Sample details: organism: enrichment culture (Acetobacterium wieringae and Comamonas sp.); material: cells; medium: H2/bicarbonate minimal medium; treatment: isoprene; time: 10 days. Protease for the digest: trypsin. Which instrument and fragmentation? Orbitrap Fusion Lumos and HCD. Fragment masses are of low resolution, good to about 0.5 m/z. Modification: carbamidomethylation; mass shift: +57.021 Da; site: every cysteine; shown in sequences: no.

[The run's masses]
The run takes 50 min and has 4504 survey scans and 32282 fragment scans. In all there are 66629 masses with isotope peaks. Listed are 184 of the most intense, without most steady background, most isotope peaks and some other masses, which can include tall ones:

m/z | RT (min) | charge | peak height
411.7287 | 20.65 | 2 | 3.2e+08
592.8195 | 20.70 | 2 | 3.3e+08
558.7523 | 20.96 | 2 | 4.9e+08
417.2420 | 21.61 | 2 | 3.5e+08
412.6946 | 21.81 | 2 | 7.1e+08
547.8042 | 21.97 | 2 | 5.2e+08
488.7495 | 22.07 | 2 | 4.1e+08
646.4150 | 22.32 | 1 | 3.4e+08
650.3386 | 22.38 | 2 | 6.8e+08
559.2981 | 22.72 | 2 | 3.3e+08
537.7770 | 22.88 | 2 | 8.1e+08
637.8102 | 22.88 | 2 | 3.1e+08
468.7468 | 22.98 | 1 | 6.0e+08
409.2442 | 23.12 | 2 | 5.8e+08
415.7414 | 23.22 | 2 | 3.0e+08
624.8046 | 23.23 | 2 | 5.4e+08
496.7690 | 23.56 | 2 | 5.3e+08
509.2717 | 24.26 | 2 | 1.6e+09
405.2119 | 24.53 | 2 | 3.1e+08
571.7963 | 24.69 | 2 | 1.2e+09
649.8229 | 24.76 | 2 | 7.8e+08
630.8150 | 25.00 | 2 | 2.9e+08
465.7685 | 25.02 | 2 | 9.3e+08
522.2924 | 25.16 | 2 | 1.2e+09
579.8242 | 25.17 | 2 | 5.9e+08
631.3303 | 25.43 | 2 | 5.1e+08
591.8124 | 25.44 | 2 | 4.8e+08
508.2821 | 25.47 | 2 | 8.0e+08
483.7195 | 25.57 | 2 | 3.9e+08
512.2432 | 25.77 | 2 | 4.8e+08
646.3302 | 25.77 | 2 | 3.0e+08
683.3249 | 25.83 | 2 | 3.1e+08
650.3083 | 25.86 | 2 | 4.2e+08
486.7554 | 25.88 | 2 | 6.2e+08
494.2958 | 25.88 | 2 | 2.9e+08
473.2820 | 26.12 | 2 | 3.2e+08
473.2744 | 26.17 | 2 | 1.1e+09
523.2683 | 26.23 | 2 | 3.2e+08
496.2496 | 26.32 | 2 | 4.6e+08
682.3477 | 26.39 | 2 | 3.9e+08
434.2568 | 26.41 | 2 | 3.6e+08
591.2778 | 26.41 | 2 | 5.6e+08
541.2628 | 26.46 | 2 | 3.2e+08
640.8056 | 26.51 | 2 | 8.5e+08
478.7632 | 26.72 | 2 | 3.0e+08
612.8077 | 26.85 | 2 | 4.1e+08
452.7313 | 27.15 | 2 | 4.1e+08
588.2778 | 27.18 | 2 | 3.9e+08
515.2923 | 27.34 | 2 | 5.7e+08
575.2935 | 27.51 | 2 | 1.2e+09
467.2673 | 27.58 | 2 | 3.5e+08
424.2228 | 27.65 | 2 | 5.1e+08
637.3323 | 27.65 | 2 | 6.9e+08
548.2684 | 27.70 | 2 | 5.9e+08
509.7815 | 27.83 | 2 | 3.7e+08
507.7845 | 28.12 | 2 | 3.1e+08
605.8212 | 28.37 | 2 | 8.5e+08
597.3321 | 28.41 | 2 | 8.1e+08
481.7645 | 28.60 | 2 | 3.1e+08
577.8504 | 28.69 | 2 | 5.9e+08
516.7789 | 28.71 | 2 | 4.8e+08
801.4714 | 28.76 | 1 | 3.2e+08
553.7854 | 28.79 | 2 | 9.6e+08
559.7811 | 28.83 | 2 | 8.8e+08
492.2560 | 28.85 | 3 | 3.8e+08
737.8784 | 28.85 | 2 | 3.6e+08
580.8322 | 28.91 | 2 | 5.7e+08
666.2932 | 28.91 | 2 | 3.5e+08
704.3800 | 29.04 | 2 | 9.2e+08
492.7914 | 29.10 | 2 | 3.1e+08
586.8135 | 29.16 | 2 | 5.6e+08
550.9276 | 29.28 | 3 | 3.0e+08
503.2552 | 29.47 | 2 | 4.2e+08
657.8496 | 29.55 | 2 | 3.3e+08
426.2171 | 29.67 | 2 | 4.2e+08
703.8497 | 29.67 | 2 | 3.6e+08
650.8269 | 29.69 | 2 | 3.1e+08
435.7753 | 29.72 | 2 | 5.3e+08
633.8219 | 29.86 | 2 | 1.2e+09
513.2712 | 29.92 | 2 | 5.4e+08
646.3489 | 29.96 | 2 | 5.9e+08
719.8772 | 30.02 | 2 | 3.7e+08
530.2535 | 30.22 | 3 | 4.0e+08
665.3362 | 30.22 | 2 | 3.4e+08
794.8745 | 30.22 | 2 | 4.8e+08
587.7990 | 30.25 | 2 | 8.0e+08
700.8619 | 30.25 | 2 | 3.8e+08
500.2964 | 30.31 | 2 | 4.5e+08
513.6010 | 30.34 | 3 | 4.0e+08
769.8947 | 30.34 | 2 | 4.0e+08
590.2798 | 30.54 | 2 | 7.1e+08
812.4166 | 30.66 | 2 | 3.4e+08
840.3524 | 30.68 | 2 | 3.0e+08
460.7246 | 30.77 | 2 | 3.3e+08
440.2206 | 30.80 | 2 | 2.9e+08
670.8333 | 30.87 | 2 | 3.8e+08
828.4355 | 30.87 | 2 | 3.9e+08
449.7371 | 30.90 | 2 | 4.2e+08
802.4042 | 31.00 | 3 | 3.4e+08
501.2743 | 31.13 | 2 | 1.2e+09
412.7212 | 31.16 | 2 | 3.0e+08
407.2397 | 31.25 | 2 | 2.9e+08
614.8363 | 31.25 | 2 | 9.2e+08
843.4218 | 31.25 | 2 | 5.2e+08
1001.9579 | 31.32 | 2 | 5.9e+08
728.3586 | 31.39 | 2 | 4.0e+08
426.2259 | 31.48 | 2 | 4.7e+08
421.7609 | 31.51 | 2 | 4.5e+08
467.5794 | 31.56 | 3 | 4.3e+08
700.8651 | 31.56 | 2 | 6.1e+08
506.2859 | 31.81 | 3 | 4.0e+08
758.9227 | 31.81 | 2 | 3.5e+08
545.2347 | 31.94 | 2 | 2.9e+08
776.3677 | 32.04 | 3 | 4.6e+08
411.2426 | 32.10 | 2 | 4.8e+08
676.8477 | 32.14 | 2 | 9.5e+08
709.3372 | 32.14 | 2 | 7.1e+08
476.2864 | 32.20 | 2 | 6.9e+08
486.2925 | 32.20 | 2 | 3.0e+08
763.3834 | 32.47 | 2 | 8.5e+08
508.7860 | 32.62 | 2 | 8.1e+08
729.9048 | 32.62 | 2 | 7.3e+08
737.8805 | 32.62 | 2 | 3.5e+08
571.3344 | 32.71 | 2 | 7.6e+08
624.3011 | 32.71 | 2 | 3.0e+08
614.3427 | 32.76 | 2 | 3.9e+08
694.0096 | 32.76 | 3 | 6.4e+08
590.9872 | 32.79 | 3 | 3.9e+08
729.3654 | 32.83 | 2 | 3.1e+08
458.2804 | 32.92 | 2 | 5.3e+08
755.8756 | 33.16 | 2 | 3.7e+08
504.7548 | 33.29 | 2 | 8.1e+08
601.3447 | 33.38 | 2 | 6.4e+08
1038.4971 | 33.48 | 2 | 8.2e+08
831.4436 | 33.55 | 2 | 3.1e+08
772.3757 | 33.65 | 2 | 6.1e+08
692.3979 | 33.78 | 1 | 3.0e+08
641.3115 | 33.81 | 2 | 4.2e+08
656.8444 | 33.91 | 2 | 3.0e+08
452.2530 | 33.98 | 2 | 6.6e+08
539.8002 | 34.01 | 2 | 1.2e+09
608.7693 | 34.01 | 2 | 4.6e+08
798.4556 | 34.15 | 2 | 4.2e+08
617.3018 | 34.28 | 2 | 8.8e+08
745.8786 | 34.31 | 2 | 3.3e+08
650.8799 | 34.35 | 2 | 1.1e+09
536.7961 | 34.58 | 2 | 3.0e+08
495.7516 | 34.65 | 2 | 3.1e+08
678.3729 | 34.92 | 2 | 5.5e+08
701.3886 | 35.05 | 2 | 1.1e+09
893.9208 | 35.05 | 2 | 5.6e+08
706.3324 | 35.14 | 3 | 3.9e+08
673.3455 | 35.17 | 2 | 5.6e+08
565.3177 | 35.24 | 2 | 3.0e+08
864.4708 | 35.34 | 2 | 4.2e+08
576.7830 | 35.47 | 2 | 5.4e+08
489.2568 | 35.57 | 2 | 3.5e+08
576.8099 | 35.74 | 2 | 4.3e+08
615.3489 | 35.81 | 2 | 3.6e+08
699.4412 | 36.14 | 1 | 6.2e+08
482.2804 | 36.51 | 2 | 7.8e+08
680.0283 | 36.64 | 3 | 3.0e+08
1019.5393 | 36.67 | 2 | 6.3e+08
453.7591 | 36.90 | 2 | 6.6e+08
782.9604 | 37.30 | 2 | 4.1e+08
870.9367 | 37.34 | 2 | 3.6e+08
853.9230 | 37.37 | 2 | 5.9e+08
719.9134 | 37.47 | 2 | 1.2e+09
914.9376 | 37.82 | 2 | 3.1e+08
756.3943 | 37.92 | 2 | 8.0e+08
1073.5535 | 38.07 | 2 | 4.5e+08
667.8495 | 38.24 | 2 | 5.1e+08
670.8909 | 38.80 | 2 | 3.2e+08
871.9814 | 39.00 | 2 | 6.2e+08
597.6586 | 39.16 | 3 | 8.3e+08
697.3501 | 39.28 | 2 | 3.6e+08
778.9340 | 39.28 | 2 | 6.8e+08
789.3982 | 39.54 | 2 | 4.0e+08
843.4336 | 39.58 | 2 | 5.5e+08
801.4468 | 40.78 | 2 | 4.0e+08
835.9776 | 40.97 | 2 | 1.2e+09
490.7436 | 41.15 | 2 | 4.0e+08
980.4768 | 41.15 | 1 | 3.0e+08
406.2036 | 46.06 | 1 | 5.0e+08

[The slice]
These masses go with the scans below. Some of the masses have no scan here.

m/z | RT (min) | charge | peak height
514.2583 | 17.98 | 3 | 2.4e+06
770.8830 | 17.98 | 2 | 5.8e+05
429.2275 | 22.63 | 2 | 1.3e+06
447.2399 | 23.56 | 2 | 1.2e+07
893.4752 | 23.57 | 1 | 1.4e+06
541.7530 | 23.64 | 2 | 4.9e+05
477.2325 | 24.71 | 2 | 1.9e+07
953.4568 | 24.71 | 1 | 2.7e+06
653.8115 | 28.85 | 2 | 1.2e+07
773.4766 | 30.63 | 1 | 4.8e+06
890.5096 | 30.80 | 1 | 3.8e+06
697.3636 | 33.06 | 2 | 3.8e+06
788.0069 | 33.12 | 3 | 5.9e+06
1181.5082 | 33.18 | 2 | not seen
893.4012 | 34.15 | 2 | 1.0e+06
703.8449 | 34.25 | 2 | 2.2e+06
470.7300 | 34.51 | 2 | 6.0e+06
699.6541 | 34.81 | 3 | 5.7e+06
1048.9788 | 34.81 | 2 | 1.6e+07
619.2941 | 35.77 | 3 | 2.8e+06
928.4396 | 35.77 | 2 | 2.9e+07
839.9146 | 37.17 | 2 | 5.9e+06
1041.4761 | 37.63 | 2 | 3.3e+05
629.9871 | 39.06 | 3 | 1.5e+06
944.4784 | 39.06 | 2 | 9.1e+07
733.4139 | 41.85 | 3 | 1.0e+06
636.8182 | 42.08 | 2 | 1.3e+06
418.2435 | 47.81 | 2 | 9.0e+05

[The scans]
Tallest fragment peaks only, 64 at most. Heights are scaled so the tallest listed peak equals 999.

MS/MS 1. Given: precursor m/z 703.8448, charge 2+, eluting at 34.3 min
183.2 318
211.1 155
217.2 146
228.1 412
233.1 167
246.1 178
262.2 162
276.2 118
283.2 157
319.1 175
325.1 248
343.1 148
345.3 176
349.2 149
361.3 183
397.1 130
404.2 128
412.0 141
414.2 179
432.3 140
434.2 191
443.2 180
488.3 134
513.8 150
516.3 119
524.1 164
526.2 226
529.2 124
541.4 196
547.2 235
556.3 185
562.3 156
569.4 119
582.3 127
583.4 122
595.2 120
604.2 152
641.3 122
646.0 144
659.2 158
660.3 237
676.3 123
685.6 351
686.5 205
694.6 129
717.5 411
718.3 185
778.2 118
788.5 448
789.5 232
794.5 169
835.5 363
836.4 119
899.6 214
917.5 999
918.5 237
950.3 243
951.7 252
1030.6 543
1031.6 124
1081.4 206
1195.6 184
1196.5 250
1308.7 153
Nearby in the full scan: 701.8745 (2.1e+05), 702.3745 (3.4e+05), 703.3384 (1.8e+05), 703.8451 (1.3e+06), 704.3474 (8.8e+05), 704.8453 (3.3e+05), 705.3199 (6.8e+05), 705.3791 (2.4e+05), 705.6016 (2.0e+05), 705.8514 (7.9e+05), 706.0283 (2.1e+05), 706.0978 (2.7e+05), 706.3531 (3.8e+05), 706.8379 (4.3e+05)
Peak labels:
228.1 → b3-H2O
246.1 → b3
262.2 → y2
319.1 → y3
349.2 → a4
434.2 → y4
529.2 → y5-H2O
547.2 → y5
660.3 → y6
717.5 → y7
718.3 → y7 M+1
788.5 → y8
789.5 → y8 M+1
917.5 → y9
918.5 → y9 M+1
1030.6 → y10
1031.6 → y10 M+1
Candidate peptides:
1. GTSMIEAGILDGDK 0.99

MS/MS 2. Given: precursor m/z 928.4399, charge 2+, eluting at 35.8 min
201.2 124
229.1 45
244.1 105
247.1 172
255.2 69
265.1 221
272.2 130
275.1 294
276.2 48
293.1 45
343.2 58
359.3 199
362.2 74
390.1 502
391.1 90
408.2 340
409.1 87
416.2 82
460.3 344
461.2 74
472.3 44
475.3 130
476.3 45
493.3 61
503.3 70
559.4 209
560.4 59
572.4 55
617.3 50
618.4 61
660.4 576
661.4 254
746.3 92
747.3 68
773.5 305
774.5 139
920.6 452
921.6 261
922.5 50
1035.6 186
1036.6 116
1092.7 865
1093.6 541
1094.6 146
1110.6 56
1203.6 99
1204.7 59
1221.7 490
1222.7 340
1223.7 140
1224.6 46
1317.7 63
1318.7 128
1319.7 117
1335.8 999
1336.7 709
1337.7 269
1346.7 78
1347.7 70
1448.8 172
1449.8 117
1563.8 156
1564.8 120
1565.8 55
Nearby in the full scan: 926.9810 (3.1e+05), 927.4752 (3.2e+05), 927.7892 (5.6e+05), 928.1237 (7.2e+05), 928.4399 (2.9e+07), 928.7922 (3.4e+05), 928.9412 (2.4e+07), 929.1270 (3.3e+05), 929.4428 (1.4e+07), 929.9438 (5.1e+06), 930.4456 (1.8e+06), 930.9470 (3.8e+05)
Peak labels:
255.2 → y2-NH3
265.1 → a2
272.2 → y2
275.1 → b2-H2O
293.1 → b2
359.3 → y3
390.1 → b3-H2O
391.1 → b3-H2O M+1
408.2 → b3
409.1 → b3 M+1
460.3 → y4
461.2 → y4 M+1
493.3 → a4
503.3 → b4-H2O
559.4 → y5
560.4 → y5 M+1
617.3 → b5-H2O
618.4 → b5-NH3
660.4 → y6
661.4 → y6 M+1
746.3 → b6-H2O
773.5 → y7
774.5 → y7 M+1
920.6 → y8
921.6 → y8 M+1
1035.6 → y9
1036.6 → y9 M+1
1092.7 → y10
1093.6 → y10 M+1
1203.6 → y11-H2O
1221.7 → y11
1222.7 → y11 M+1
1317.7 → y12-H2O
1318.7 → y12-NH3
1319.7 → y12-NH3 M+1
1335.8 → y12
1336.7 → y12 M+1
1448.8 → y13
1449.8 → y13 M+1
1563.8 → y14
1564.8 → y14 M+1
Candidate peptides:
1. EYDINEGDFITVTSPR 0.99

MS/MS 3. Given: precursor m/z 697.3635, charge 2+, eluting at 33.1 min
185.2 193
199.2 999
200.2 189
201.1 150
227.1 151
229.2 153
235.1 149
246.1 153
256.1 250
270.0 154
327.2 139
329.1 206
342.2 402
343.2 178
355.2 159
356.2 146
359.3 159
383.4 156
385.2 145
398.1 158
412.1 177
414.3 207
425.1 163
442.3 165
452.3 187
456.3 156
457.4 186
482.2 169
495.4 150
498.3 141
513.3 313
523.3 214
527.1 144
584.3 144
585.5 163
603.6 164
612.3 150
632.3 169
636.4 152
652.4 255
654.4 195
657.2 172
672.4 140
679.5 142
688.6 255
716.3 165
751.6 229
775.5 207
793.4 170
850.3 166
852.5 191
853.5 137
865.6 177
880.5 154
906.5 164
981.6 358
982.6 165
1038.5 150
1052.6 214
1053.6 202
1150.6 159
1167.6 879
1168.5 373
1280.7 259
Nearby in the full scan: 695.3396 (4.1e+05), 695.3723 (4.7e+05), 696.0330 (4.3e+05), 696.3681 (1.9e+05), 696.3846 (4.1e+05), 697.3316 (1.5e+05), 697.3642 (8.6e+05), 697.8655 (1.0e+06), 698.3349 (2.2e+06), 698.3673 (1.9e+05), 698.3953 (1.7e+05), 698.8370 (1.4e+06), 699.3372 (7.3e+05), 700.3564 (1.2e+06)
Peak labels:
199.2 → a2
227.1 → b2
342.2 → b3
452.3 → y4
523.3 → y5
527.1 → y10++
636.4 → y6
688.6 → precursor-H2O++
751.6 → y7
880.5 → y8
981.6 → y9
982.6 → y9 M+1
1052.6 → y10
1150.6 → y11-NH3
1167.6 → y11
1168.5 → y11 M+1
1280.7 → y12
Candidate peptides:
1. IIDATEDLAAAYK 0.99

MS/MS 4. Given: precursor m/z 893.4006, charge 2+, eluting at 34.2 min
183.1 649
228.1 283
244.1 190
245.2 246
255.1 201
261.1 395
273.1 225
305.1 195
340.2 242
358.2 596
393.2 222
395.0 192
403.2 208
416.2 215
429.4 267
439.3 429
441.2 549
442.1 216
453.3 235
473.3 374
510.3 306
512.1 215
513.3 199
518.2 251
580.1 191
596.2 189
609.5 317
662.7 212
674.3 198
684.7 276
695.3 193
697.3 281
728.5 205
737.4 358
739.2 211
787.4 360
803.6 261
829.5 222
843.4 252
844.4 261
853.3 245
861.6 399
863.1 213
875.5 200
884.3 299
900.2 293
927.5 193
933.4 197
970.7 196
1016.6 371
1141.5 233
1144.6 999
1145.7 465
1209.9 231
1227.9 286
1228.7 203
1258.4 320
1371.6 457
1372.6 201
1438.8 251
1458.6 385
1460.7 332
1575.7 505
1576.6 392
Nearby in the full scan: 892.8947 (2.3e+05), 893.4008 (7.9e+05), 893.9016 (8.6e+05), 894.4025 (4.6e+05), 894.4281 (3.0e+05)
Peak labels:
183.1 → a2
244.1 → y2-NH3
261.1 → y2
340.2 → y3-H2O
358.2 → y3
441.2 → b4
442.1 → b4 M+1
473.3 → y4
737.4 → y6
739.2 → b7
884.3 → precursor-H2O++
1144.6 → y9
1145.7 → y9 M+1
1258.4 → y10
1460.7 → y12
1575.7 → y13
1576.6 → y13 M+1
Candidate peptides:
1. PIDDSNPFYTYDPNK 0.99

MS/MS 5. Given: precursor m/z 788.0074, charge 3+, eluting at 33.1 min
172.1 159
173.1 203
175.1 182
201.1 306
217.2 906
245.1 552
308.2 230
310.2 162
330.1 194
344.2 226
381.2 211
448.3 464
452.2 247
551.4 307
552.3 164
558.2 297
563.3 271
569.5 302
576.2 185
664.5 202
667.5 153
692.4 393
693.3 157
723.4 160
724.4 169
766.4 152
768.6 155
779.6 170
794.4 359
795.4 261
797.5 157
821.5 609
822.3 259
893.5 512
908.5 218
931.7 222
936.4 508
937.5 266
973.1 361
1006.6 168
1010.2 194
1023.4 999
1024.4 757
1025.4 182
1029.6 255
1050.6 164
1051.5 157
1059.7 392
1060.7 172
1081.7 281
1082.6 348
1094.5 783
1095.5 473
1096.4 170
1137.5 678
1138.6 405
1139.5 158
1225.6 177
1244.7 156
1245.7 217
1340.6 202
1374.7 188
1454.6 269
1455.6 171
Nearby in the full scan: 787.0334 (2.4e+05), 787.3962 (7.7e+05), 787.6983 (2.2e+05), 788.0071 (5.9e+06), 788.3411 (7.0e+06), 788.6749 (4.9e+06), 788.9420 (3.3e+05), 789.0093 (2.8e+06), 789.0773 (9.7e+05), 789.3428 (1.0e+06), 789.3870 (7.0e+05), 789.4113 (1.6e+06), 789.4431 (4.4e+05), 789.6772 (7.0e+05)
Peak labels:
175.1 → y1
217.2 → a2
245.1 → b2
344.2 → b3
448.3 → y3
563.3 → y4
569.5 → b11++
692.4 → y5
693.3 → y5 M+1
724.4 → b7
821.5 → y6
822.3 → y6 M+1
908.5 → b9
936.4 → y7
937.5 → y7 M+1
1010.2 → y18++
1023.4 → y8
1024.4 → y8 M+1
1050.6 → y19-H2O++
1059.7 → y19++
1094.5 → y9
1095.5 → y9 M+1
1137.5 → b11
1138.6 → b11 M+1
1225.6 → y10
1340.6 → y11
1454.6 → y12
1455.6 → y12 M+1
Candidate peptides:
1. MLVAGDHAINDMASDEEDSWR 0.99

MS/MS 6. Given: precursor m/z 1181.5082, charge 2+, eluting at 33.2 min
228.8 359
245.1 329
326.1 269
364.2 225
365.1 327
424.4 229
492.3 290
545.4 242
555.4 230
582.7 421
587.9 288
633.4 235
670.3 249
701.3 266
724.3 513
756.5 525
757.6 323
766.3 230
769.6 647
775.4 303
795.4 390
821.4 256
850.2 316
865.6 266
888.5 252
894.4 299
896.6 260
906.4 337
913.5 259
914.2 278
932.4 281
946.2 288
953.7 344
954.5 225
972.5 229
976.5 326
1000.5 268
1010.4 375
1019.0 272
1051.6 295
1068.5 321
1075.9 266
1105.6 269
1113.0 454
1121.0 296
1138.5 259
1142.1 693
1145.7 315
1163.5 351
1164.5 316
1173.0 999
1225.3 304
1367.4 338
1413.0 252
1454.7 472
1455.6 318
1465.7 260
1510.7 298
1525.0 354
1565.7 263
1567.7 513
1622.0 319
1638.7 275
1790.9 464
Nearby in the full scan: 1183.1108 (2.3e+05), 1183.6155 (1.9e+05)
Same neutral mass as scan 5, in a different charge state and at about the same time. Recurring here: that scan's b2, b7, y6, y10, y12 and y18++.
Peak labels:
245.1 → b2
326.1 → b3-H2O
545.4 → y4-H2O
670.3 → b13++
724.3 → b7
795.4 → b8
821.4 → y6
888.5 → y15++
946.2 → y16++
1010.4 → y18++
1173.0 → precursor-H2O++
1225.3 → y10
1454.7 → y12
1455.6 → y12 M+1
1567.7 → y13
1638.7 → y14
Candidate peptides:
1. MLVAGDHAINDMASDEEDSWR 0.99

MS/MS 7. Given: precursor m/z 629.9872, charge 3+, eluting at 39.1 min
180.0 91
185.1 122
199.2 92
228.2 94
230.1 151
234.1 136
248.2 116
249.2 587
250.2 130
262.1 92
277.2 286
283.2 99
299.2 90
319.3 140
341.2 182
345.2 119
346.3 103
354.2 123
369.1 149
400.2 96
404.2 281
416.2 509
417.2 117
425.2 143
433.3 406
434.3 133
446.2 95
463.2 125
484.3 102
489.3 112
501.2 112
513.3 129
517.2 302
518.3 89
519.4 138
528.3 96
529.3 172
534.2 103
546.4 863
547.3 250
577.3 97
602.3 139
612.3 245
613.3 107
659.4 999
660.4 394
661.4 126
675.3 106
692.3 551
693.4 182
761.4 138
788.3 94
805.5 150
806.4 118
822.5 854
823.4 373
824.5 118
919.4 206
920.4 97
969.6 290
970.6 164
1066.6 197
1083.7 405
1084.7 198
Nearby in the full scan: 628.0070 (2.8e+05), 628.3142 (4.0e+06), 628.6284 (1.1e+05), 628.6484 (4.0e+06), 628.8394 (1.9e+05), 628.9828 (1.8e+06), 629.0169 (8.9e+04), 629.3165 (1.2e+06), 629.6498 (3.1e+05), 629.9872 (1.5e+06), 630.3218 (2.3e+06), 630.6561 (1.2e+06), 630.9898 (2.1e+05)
Peak labels:
248.2 → y2
249.2 → a2
277.2 → b2
319.3 → y3
416.2 → y4-NH3
417.2 → y4-NH3 M+1
433.3 → y4
434.3 → y4 M+1
463.2 → b4
528.3 → y5-H2O
546.4 → y5
547.3 → y5 M+1
577.3 → b5
659.4 → y6
660.4 → y6 M+1
675.3 → b6-NH3
692.3 → b6
693.4 → b6 M+1
805.5 → b7 or y7-NH3
822.5 → y7
823.4 → y7 M+1
919.4 → b8
920.4 → b8 M+1
969.6 → y8
970.6 → y8 M+1
1066.6 → b9
1083.7 → y9
1084.7 → y9 M+1
Candidate peptides:
1. YIADNDINFYIINATK 0.99

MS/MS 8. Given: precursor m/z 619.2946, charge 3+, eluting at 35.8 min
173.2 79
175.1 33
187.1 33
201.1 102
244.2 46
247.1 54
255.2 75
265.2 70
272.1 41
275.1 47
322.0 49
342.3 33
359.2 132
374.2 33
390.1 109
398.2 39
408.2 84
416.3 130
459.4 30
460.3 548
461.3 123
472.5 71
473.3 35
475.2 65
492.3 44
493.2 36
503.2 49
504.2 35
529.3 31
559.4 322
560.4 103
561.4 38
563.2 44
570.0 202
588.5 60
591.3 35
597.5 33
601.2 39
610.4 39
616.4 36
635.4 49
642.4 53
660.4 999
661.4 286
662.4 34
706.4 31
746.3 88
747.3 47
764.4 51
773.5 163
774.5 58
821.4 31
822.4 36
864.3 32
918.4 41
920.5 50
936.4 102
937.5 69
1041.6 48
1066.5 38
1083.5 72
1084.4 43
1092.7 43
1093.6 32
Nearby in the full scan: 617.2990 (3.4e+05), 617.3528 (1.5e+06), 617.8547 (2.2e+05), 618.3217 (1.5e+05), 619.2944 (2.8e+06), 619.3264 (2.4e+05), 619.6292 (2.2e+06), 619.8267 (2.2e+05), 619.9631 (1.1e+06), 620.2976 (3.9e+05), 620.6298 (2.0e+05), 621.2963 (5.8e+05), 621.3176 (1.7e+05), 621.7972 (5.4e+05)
The same neutral mass as scan 2, at another charge and at about the same time. The peaks in common include scan 2's y2, y3, y4, y5, y6, y7, y8 and y10.
Peak labels:
175.1 → y1
255.2 → y2-NH3
265.2 → a2
272.1 → y2
275.1 → b2-H2O
359.2 → y3
390.1 → b3-H2O
408.2 → b3
460.3 → y4
461.3 → y4 M+1
503.2 → b4-H2O
559.4 → y5
560.4 → y5 M+1
635.4 → b5
642.4 → y6-H2O
660.4 → y6
661.4 → y6 M+1
746.3 → b6-H2O
764.4 → b6
773.5 → y7
774.5 → y7 M+1
821.4 → b7
918.4 → b8-H2O
920.5 → y8
936.4 → b8
937.5 → b8 M+1
1066.5 → b9-NH3
1083.5 → b9
1084.4 → b9 M+1
1092.7 → y10
1093.6 → y10 M+1
Candidate peptides:
1. EYDINEGDFITVTSPR 0.99

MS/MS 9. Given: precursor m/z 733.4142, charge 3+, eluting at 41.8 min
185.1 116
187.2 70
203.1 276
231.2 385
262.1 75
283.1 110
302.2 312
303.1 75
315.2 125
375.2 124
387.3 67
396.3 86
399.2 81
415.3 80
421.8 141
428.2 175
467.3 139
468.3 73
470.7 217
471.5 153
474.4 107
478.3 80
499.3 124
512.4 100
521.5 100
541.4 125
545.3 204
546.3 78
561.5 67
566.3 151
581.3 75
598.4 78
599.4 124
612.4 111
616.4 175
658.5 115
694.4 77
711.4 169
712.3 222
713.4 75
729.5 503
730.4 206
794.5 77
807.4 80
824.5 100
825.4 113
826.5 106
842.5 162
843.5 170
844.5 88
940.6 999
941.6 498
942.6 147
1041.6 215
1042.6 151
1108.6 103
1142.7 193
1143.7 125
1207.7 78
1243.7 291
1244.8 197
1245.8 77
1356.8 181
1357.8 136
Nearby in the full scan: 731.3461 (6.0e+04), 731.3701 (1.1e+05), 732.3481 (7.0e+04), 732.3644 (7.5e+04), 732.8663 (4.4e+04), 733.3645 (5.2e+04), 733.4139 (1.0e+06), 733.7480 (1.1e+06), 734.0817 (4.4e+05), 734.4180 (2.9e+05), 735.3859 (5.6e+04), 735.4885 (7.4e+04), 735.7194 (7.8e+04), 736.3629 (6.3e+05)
Peak labels:
203.1 → a2
231.2 → b2
262.1 → y2
302.2 → b3
375.2 → y3
387.3 → a4
415.3 → b4
474.4 → y4
512.4 → y10-H2O++
521.5 → y10++
545.3 → y5
546.3 → y5 M+1
598.4 → b6-H2O
599.4 → b6-NH3
616.4 → b6
658.5 → y6
711.4 → b7-H2O or y7-H2O
712.3 → b7-NH3
713.4 → b7-NH3 M+1
729.5 → y7 or b7
824.5 → b8-H2O
825.4 → b8-NH3 or y8-H2O
842.5 → b8
843.5 → y8
844.5 → y8 M+1
940.6 → y9
941.6 → y9 M+1
1041.6 → y10
1042.6 → y10 M+1
1142.7 → y11
1143.7 → y11 M+1
1243.7 → y12
1244.8 → y12 M+1
1356.8 → y13
1357.8 → y13 M+1
Candidate peptides:
1. TEAISNLIITTTPNAIAVLDK 0.98

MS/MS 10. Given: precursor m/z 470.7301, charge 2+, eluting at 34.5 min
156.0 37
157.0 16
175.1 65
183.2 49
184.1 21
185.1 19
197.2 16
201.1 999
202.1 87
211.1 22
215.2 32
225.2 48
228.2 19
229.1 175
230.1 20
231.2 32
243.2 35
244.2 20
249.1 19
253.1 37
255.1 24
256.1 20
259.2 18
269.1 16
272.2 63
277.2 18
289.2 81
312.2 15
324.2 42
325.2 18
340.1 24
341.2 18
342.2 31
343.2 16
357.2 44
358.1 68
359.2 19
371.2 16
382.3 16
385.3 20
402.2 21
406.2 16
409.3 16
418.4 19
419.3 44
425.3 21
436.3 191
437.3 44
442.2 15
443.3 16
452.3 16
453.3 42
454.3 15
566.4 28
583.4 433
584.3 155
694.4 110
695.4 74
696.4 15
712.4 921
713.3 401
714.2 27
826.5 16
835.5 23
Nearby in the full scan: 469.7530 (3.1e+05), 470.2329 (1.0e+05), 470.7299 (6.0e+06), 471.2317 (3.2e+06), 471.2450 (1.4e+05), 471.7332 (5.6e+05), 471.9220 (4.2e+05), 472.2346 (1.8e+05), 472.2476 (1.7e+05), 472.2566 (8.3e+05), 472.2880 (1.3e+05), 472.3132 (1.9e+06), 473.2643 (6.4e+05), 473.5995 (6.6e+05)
Peak labels:
175.1 → y1
201.1 → a2
211.1 → b2-H2O
229.1 → b2
272.2 → y2-NH3
289.2 → y2
340.1 → b3-H2O
358.1 → b3
359.2 → b3 M+1
419.3 → y3-NH3
436.3 → y3
437.3 → y3 M+1
566.4 → y4-NH3
583.4 → y4
584.3 → y4 M+1
694.4 → y5-H2O
712.4 → y5
713.3 → y5 M+1
Candidate peptides:
1. DIEFFNR 0.90

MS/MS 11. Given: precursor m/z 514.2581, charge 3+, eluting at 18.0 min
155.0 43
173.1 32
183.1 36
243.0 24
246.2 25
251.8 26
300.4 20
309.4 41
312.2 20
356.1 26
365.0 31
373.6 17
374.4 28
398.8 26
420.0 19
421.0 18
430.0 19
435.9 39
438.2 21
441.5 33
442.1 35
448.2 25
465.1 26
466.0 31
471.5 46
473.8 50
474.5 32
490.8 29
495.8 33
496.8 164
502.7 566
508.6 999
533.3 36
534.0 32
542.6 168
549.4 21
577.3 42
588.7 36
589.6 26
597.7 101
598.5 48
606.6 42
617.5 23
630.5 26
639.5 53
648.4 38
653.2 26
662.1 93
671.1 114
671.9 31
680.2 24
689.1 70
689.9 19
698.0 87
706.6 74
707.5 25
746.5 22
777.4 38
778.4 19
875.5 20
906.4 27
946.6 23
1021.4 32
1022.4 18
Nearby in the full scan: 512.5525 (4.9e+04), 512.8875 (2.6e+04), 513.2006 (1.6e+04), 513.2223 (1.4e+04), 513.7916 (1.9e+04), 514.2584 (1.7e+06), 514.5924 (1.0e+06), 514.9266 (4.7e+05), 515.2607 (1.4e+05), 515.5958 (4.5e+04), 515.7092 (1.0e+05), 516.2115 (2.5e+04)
Peak labels:
173.1 → a2
183.1 → b2-H2O
246.2 → y2
312.2 → b3-H2O
473.8 → y8++
502.7 → y4
508.6 → precursor-H2O+++
542.6 → y9++
577.3 → b5-H2O
597.7 → y10-H2O++ or y10-NH3++
617.5 → y5
662.1 → y11-H2O++
671.1 → y11++
698.0 → b12++
706.6 → y12++
746.5 → y6
875.5 → y7
946.6 → y8
Candidate peptides:
1. EAEQHAEEDKKVK 0.99

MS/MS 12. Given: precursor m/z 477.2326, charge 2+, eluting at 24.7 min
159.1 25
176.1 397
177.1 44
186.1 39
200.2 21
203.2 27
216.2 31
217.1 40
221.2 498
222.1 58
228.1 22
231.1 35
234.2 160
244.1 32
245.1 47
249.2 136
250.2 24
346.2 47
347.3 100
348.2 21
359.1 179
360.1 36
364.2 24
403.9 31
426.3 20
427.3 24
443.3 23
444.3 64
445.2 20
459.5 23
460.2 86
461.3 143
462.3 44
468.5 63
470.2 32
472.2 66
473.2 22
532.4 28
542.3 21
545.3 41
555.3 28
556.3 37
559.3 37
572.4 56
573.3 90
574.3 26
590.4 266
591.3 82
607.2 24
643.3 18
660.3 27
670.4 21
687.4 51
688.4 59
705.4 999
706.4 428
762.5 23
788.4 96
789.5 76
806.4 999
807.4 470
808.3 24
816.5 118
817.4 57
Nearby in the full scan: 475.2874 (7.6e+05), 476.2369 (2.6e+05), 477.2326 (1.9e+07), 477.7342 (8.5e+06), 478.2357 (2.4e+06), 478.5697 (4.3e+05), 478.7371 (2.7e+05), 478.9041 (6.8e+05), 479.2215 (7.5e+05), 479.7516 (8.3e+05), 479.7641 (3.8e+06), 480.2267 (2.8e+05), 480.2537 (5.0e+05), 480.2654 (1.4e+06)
Peak labels:
216.2 → y2-H2O
217.1 → y2-NH3
221.2 → a2
234.2 → y2
249.2 → b2
346.2 → b3-H2O
347.3 → y3
364.2 → b3
443.3 → y4-H2O
444.3 → y4-NH3
445.2 → y4-NH3 M+1
461.3 → y4
462.3 → y4 M+1
572.4 → y5-H2O
573.3 → y5-NH3
574.3 → y5-NH3 M+1
590.4 → y5
591.3 → y5 M+1
607.2 → b5
687.4 → y6-H2O
688.4 → y6-NH3
705.4 → y6
706.4 → y6 M+1
788.4 → y7-H2O
806.4 → y7
Candidate peptides:
1. FTDENLSK 0.99

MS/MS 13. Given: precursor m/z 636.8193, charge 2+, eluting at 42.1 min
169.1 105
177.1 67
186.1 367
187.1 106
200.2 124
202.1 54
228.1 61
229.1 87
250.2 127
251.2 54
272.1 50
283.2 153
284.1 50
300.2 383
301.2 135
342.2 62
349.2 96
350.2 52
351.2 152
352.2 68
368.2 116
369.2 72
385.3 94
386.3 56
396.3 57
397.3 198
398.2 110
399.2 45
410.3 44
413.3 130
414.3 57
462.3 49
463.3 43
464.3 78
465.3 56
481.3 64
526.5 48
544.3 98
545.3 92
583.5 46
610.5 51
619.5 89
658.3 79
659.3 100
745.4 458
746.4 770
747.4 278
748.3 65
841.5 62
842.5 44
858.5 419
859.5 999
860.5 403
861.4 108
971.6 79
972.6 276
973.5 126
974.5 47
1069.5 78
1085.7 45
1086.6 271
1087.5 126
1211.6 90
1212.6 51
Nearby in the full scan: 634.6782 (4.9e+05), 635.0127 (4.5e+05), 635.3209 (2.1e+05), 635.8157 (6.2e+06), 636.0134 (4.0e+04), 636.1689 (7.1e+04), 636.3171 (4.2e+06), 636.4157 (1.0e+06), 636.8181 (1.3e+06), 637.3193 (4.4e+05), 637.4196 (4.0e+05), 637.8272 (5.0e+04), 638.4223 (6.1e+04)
Peak labels: no ion series assigned
Candidate peptides: none found

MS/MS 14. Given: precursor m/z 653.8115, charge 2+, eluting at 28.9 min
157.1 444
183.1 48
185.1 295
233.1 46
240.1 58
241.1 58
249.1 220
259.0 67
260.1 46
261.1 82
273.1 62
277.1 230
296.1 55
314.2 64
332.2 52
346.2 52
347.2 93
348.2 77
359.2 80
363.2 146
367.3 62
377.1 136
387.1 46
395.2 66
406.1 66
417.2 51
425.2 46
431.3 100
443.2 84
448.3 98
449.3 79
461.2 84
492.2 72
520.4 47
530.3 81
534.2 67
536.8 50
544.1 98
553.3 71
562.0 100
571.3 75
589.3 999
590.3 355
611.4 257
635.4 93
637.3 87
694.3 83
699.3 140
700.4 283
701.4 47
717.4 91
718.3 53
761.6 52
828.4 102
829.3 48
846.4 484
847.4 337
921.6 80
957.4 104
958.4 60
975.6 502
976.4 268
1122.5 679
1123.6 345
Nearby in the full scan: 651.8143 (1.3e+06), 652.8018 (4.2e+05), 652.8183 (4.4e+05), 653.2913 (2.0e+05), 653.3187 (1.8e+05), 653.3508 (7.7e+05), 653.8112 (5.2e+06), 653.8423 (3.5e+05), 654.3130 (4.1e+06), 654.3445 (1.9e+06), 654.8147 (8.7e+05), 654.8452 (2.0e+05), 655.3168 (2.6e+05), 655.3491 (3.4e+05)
Peak labels:
157.1 → a2
185.1 → b2
314.2 → b3-H2O
332.2 → b3
346.2 → y3-NH3
359.2 → y6++
363.2 → y3
443.2 → b4-H2O
461.2 → b4
492.2 → y4
562.0 → y9++
571.3 → y5-H2O
589.3 → y5
699.3 → y6-H2O
700.4 → b6-H2O or y6-NH3
717.4 → y6
828.4 → y7-H2O
846.4 → y7
847.4 → y7 M+1
957.4 → y8-H2O
975.6 → y8
976.4 → y8 M+1
1122.5 → y9
1123.6 → y9 M+1
Candidate peptides:
1. ALFEEQPESEK 0.99

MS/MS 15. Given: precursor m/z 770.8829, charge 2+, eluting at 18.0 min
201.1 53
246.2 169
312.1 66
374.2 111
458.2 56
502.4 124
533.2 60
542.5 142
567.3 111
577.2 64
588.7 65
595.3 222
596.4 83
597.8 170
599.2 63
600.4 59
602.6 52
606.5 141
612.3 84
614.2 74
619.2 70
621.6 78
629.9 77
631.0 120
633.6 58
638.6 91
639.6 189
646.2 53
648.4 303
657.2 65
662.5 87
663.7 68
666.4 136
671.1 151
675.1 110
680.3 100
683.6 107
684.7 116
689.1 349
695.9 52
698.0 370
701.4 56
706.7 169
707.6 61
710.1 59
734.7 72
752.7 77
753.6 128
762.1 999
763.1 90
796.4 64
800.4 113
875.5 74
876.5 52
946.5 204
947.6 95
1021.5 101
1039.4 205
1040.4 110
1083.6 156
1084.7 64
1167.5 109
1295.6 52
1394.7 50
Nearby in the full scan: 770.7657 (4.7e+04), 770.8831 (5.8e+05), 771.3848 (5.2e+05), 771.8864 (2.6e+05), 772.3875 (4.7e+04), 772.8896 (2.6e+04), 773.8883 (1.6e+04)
Same neutral mass as scan 11, at another charge and at about the same time. Shared peaks include that scan's b12++, y2, y4, y7, y8, y9++ and y11++.
Peak labels:
201.1 → b2
246.2 → y2
312.1 → b3-H2O
374.2 → y3
458.2 → b4
502.4 → y4
542.5 → y9++
567.3 → a5
577.2 → b5-H2O
595.3 → b5
596.4 → b5 M+1
606.5 → y10++
648.4 → b11++
666.4 → b6
671.1 → y11++
698.0 → b12++
762.1 → precursor-H2O++
875.5 → y7
876.5 → y7 M+1
946.5 → y8
947.6 → y8 M+1
1039.4 → b9
1040.4 → b9 M+1
1083.6 → y9
1084.7 → y9 M+1
1167.5 → b10
1295.6 → b11
Candidate peptides:
1. EAEQHAEEDKKVK 0.99

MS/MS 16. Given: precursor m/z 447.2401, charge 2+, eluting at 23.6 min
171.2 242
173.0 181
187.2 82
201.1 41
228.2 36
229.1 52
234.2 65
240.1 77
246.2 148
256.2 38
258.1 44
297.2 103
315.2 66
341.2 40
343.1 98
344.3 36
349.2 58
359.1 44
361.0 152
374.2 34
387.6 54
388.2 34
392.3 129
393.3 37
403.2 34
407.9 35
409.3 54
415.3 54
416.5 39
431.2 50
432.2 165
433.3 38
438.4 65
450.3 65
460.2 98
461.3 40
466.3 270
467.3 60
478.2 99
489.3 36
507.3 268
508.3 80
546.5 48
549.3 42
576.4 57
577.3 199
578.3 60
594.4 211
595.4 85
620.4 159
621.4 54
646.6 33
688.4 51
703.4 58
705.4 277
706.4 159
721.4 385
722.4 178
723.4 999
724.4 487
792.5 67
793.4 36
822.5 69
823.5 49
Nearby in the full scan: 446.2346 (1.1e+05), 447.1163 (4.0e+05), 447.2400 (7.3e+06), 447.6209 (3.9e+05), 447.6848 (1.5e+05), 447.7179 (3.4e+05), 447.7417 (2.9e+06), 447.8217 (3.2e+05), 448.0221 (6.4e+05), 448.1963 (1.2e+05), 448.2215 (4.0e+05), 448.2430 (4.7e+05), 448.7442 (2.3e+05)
Peak labels:
171.2 → b2
228.2 → y2-H2O
246.2 → y2
392.3 → y3-NH3
393.3 → y3-NH3 M+1
409.3 → y3
466.3 → y4
576.4 → y5-H2O
577.3 → y5-NH3
578.3 → y5-NH3 M+1
594.4 → y5
595.4 → y5 M+1
705.4 → y6-H2O
723.4 → y6
724.4 → y6 M+1
822.5 → y7
Candidate peptides:
1. AVEQGYVK 0.98

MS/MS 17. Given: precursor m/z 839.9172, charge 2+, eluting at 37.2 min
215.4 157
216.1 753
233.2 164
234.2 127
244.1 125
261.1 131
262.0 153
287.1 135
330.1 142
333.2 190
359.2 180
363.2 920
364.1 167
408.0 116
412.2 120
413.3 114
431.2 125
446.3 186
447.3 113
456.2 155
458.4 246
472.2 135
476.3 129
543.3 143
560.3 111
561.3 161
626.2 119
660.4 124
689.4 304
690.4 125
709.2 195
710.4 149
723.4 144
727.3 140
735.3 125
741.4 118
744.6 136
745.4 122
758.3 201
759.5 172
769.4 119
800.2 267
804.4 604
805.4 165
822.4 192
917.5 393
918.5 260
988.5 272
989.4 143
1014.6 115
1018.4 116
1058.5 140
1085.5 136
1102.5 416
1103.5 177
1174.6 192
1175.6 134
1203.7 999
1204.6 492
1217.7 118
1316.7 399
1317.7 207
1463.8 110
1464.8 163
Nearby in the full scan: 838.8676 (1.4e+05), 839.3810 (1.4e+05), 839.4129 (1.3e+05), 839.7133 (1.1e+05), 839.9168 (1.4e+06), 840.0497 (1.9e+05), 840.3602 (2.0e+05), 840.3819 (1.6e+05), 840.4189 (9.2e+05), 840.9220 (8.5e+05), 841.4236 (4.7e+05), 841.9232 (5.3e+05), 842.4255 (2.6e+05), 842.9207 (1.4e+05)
Peak labels:
216.1 → b2
244.1 → y2-H2O
333.2 → y3
363.2 → b3
364.1 → b3 M+1
446.3 → y4
476.3 → b4
560.3 → b5-NH3
561.3 → y5
689.4 → y6
690.4 → y6 M+1
804.4 → y7
805.4 → y7 M+1
917.5 → y8
918.5 → y8 M+1
988.5 → y9
989.4 → y9 M+1
1085.5 → y10-NH3
1102.5 → y10
1103.5 → y10 M+1
1203.7 → y11
1204.6 → y11 M+1
1316.7 → y12
1317.7 → y12 M+1
1463.8 → y13
Candidate peptides:
1. TNFITNAIDQDIADK 0.99

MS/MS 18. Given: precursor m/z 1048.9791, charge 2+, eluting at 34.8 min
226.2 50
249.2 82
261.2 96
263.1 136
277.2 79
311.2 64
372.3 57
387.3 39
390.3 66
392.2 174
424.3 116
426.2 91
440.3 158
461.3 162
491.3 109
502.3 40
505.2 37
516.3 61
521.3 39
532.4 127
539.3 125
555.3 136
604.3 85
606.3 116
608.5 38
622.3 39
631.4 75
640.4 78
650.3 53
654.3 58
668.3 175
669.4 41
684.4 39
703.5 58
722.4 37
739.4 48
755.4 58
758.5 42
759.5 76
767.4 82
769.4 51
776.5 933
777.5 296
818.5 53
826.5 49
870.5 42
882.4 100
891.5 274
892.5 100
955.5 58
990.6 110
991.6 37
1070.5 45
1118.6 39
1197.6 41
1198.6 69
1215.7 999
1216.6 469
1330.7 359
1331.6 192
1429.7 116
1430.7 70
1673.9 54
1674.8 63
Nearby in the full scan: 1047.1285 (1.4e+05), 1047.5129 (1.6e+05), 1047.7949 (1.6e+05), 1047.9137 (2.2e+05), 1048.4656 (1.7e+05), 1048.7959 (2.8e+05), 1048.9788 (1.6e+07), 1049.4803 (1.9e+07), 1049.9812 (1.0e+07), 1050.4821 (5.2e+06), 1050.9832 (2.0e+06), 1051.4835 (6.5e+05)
Peak labels:
249.2 → a2
261.2 → y2
277.2 → b2
372.3 → y3-H2O
390.3 → y3
424.3 → b3
461.3 → y4
521.3 → b4-H2O
532.4 → y5
539.3 → b4
608.5 → y11++
640.4 → a5
650.3 → b5-H2O
668.3 → b5
669.4 → b5 M+1
739.4 → a6
758.5 → y7-H2O
759.5 → y7-NH3
767.4 → b6
776.5 → y7
777.5 → y7 M+1
882.4 → b7
891.5 → y8
892.5 → y8 M+1
990.6 → y9
991.6 → y9 M+1
1118.6 → y10
1197.6 → y11-H2O
1198.6 → y11-NH3
1215.7 → y11
1216.6 → y11 M+1
1330.7 → y12
1331.6 → y12 M+1
1429.7 → y13
1430.7 → y13 M+1
1673.9 → y15
1674.8 → y15 M+1
Candidate peptides:
1. LYM(+15.99)DEVDPQVDPFAAENK 0.99

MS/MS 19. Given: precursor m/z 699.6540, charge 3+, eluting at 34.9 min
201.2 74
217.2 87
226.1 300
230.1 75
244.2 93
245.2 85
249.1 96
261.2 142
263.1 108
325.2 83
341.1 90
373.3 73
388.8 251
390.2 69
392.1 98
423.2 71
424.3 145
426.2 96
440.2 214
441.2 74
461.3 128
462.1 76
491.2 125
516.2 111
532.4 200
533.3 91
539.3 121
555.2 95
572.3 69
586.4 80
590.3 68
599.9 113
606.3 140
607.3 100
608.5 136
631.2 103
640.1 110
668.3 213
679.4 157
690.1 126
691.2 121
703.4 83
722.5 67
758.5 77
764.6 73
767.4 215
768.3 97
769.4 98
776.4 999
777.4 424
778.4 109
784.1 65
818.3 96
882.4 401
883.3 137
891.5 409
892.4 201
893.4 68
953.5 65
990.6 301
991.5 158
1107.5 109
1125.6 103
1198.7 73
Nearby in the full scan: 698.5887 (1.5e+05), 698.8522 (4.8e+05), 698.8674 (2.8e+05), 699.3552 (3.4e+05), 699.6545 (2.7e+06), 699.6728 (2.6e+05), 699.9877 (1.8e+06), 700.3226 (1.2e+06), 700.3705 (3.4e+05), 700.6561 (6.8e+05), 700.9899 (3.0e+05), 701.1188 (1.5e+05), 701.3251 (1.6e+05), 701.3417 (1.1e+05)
The same neutral mass as scan 18, at another charge and at about the same time. Shared peaks include scan 18's y2, y3, y4, y5, y7, y8, y9 and y11++.
Peak labels:
244.2 → y2-NH3
249.1 → a2
261.2 → y2
373.3 → y3-NH3
388.8 → y7++
390.2 → y3
424.3 → b3
461.3 → y4
532.4 → y5
533.3 → y5 M+1
539.3 → b4
608.5 → y11++
668.3 → b5
679.4 → y6
758.5 → y7-H2O
767.4 → b6
768.3 → b6 M+1
776.4 → y7
777.4 → y7 M+1
882.4 → b7
883.3 → b7 M+1
891.5 → y8
892.4 → y8 M+1
990.6 → y9
991.5 → y9 M+1
1107.5 → b9
Candidate peptides:
1. LYM(+15.99)DEVDPQVDPFAAENK 0.99

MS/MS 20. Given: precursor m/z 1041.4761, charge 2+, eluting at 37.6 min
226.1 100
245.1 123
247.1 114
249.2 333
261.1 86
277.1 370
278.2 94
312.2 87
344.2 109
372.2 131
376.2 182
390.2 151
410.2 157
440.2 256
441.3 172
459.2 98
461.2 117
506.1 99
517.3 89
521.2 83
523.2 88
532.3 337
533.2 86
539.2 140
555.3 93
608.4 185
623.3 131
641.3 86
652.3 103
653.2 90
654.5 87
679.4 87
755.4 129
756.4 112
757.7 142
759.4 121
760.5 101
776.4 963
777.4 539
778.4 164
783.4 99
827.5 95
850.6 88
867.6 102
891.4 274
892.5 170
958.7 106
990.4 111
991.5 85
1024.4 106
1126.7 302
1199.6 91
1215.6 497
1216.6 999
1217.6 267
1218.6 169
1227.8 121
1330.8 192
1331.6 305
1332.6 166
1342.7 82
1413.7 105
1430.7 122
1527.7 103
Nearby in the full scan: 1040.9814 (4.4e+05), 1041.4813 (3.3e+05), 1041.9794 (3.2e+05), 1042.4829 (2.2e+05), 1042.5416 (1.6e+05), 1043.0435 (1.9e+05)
Relative to scan 19, the neutral mass is about 15.00 Da lighter. Recurring here: that scan's y2, y4, y5, y6, y7, y8 and y9.
Peak labels:
249.2 → a2
261.1 → y2
277.1 → b2
372.2 → y3-H2O
390.2 → b3-H2O or y3
461.2 → y4
523.2 → b4
532.3 → y5
533.2 → y5 M+1
652.3 → b5
679.4 → y6
759.4 → y7-NH3
776.4 → y7
777.4 → y7 M+1
891.4 → y8
892.5 → y8 M+1
990.4 → y9
991.5 → y9 M+1
1199.6 → y11-NH3
1216.6 → y11
1217.6 → y11 M+1
1331.6 → y12
1332.6 → y12 M+1
1413.7 → y13-NH3
1430.7 → y13
Candidate peptides:
1. LYMDEVDPQ(+0.98)VDPFAAENK 0.65
2. LYMDEVDPQVDPFAAENK at M+1 0.10
3. other 0.25

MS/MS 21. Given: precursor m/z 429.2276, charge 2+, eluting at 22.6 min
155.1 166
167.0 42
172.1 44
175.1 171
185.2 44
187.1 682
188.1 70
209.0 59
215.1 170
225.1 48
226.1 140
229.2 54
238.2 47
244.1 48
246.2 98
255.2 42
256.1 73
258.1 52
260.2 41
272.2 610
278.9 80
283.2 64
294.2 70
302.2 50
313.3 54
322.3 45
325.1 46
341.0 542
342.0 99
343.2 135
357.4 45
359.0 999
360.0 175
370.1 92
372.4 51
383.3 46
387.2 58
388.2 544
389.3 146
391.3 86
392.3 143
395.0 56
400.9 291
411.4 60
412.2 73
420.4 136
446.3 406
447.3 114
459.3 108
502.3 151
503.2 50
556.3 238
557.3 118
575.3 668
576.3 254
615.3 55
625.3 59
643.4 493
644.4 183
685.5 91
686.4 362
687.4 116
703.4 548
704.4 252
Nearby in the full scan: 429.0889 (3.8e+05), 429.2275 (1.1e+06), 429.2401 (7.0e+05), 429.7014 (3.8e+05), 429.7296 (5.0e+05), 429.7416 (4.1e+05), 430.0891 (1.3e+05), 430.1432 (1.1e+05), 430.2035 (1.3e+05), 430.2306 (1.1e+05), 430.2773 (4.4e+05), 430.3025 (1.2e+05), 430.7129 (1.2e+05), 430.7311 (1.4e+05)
Peak labels:
155.1 → b2
175.1 → y1
229.2 → y2-NH3
246.2 → y2
255.2 → a3
283.2 → b3
400.9 → y7++
412.2 → b4
420.4 → precursor-H2O++
446.3 → y4
447.3 → y4 M+1
575.3 → y5
576.3 → y5 M+1
703.4 → y6
704.4 → y6 M+1
Candidate peptides:
1. GPQESIAR 0.99

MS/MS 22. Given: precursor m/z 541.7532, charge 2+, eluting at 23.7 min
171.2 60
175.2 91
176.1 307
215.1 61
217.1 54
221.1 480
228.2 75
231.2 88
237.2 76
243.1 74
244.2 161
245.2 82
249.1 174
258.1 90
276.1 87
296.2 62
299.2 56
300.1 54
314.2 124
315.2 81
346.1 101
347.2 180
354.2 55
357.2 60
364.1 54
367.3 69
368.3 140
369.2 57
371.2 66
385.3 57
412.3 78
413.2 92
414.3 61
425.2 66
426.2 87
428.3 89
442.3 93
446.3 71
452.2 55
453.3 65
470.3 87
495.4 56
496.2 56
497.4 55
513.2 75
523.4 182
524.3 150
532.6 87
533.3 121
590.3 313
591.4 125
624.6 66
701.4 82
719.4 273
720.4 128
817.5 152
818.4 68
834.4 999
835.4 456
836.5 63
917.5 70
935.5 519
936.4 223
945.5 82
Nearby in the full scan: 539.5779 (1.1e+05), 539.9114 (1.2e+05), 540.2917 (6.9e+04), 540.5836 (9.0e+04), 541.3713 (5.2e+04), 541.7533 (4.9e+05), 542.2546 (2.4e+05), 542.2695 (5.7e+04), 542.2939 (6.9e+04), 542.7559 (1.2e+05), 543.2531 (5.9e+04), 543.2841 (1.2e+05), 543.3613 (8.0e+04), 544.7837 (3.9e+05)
Peak labels:
221.1 → a2
231.2 → b2-H2O
249.1 → b2
258.1 → y2-H2O or y5-H2O++
276.1 → y2
346.1 → b3-H2O
347.2 → y3
364.1 → b3
428.3 → y4-H2O
446.3 → y4
533.3 → y5
590.3 → y6
591.4 → y6 M+1
701.4 → y7-H2O
719.4 → y7
720.4 → y7 M+1
834.4 → y8
835.4 → y8 M+1
917.5 → y9-H2O
935.5 → y9
936.4 → b9
Candidate peptides:
1. FTDEGSVAEK 0.99

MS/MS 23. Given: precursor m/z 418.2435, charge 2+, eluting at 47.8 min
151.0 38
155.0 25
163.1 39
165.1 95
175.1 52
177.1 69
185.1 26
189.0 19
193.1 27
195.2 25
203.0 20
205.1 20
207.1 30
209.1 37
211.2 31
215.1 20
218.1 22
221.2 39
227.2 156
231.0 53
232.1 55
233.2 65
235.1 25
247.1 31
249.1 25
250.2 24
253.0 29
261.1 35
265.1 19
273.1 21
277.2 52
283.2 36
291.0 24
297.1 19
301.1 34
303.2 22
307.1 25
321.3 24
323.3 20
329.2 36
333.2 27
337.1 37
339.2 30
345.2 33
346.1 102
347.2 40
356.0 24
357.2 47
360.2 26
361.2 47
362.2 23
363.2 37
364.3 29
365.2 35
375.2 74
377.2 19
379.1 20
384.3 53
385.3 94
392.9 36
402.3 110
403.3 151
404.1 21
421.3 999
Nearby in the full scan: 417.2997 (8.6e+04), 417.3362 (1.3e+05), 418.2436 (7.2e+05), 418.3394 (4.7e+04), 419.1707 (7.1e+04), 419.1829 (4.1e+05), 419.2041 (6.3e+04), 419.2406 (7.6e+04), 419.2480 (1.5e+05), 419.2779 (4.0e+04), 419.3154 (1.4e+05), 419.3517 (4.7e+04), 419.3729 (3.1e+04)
Peak labels: no ion series assigned
Candidate peptides: no reliable match

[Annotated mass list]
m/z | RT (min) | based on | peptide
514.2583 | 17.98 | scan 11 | EAEQHAEEDKKVK
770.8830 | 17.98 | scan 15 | EAEQHAEEDKKVK
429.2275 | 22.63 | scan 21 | GPQESIAR
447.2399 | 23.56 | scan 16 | AVEQGYVK
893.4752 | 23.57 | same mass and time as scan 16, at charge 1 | AVEQGYVK
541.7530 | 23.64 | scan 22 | FTDEGSVAEK
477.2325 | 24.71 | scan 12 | FTDENLSK
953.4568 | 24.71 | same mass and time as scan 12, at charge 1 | FTDENLSK
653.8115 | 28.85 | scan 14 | ALFEEQPESEK
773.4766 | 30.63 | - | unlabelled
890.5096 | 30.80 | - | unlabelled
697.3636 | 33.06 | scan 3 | IIDATEDLAAAYK
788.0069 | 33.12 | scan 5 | MLVAGDHAINDMASDEEDSWR
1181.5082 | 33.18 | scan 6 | MLVAGDHAINDMASDEEDSWR
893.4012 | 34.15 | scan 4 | PIDDSNPFYTYDPNK
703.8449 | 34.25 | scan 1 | GTSMIEAGILDGDK
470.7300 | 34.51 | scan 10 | DIEFFNR
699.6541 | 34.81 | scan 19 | LYM(+15.99)DEVDPQVDPFAAENK
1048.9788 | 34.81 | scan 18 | LYM(+15.99)DEVDPQVDPFAAENK
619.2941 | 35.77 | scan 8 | EYDINEGDFITVTSPR
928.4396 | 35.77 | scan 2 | EYDINEGDFITVTSPR
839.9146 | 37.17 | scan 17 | TNFITNAIDQDIADK
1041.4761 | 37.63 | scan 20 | LYMDEVDPQ(+0.98)VDPFAAENK (uncertain)
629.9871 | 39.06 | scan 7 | YIADNDINFYIINATK
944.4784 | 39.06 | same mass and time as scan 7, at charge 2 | YIADNDINFYIINATK
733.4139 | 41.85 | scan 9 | TEAISNLIITTTPNAIAVLDK
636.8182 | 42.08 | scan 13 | unlabelled
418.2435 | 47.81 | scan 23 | unlabelled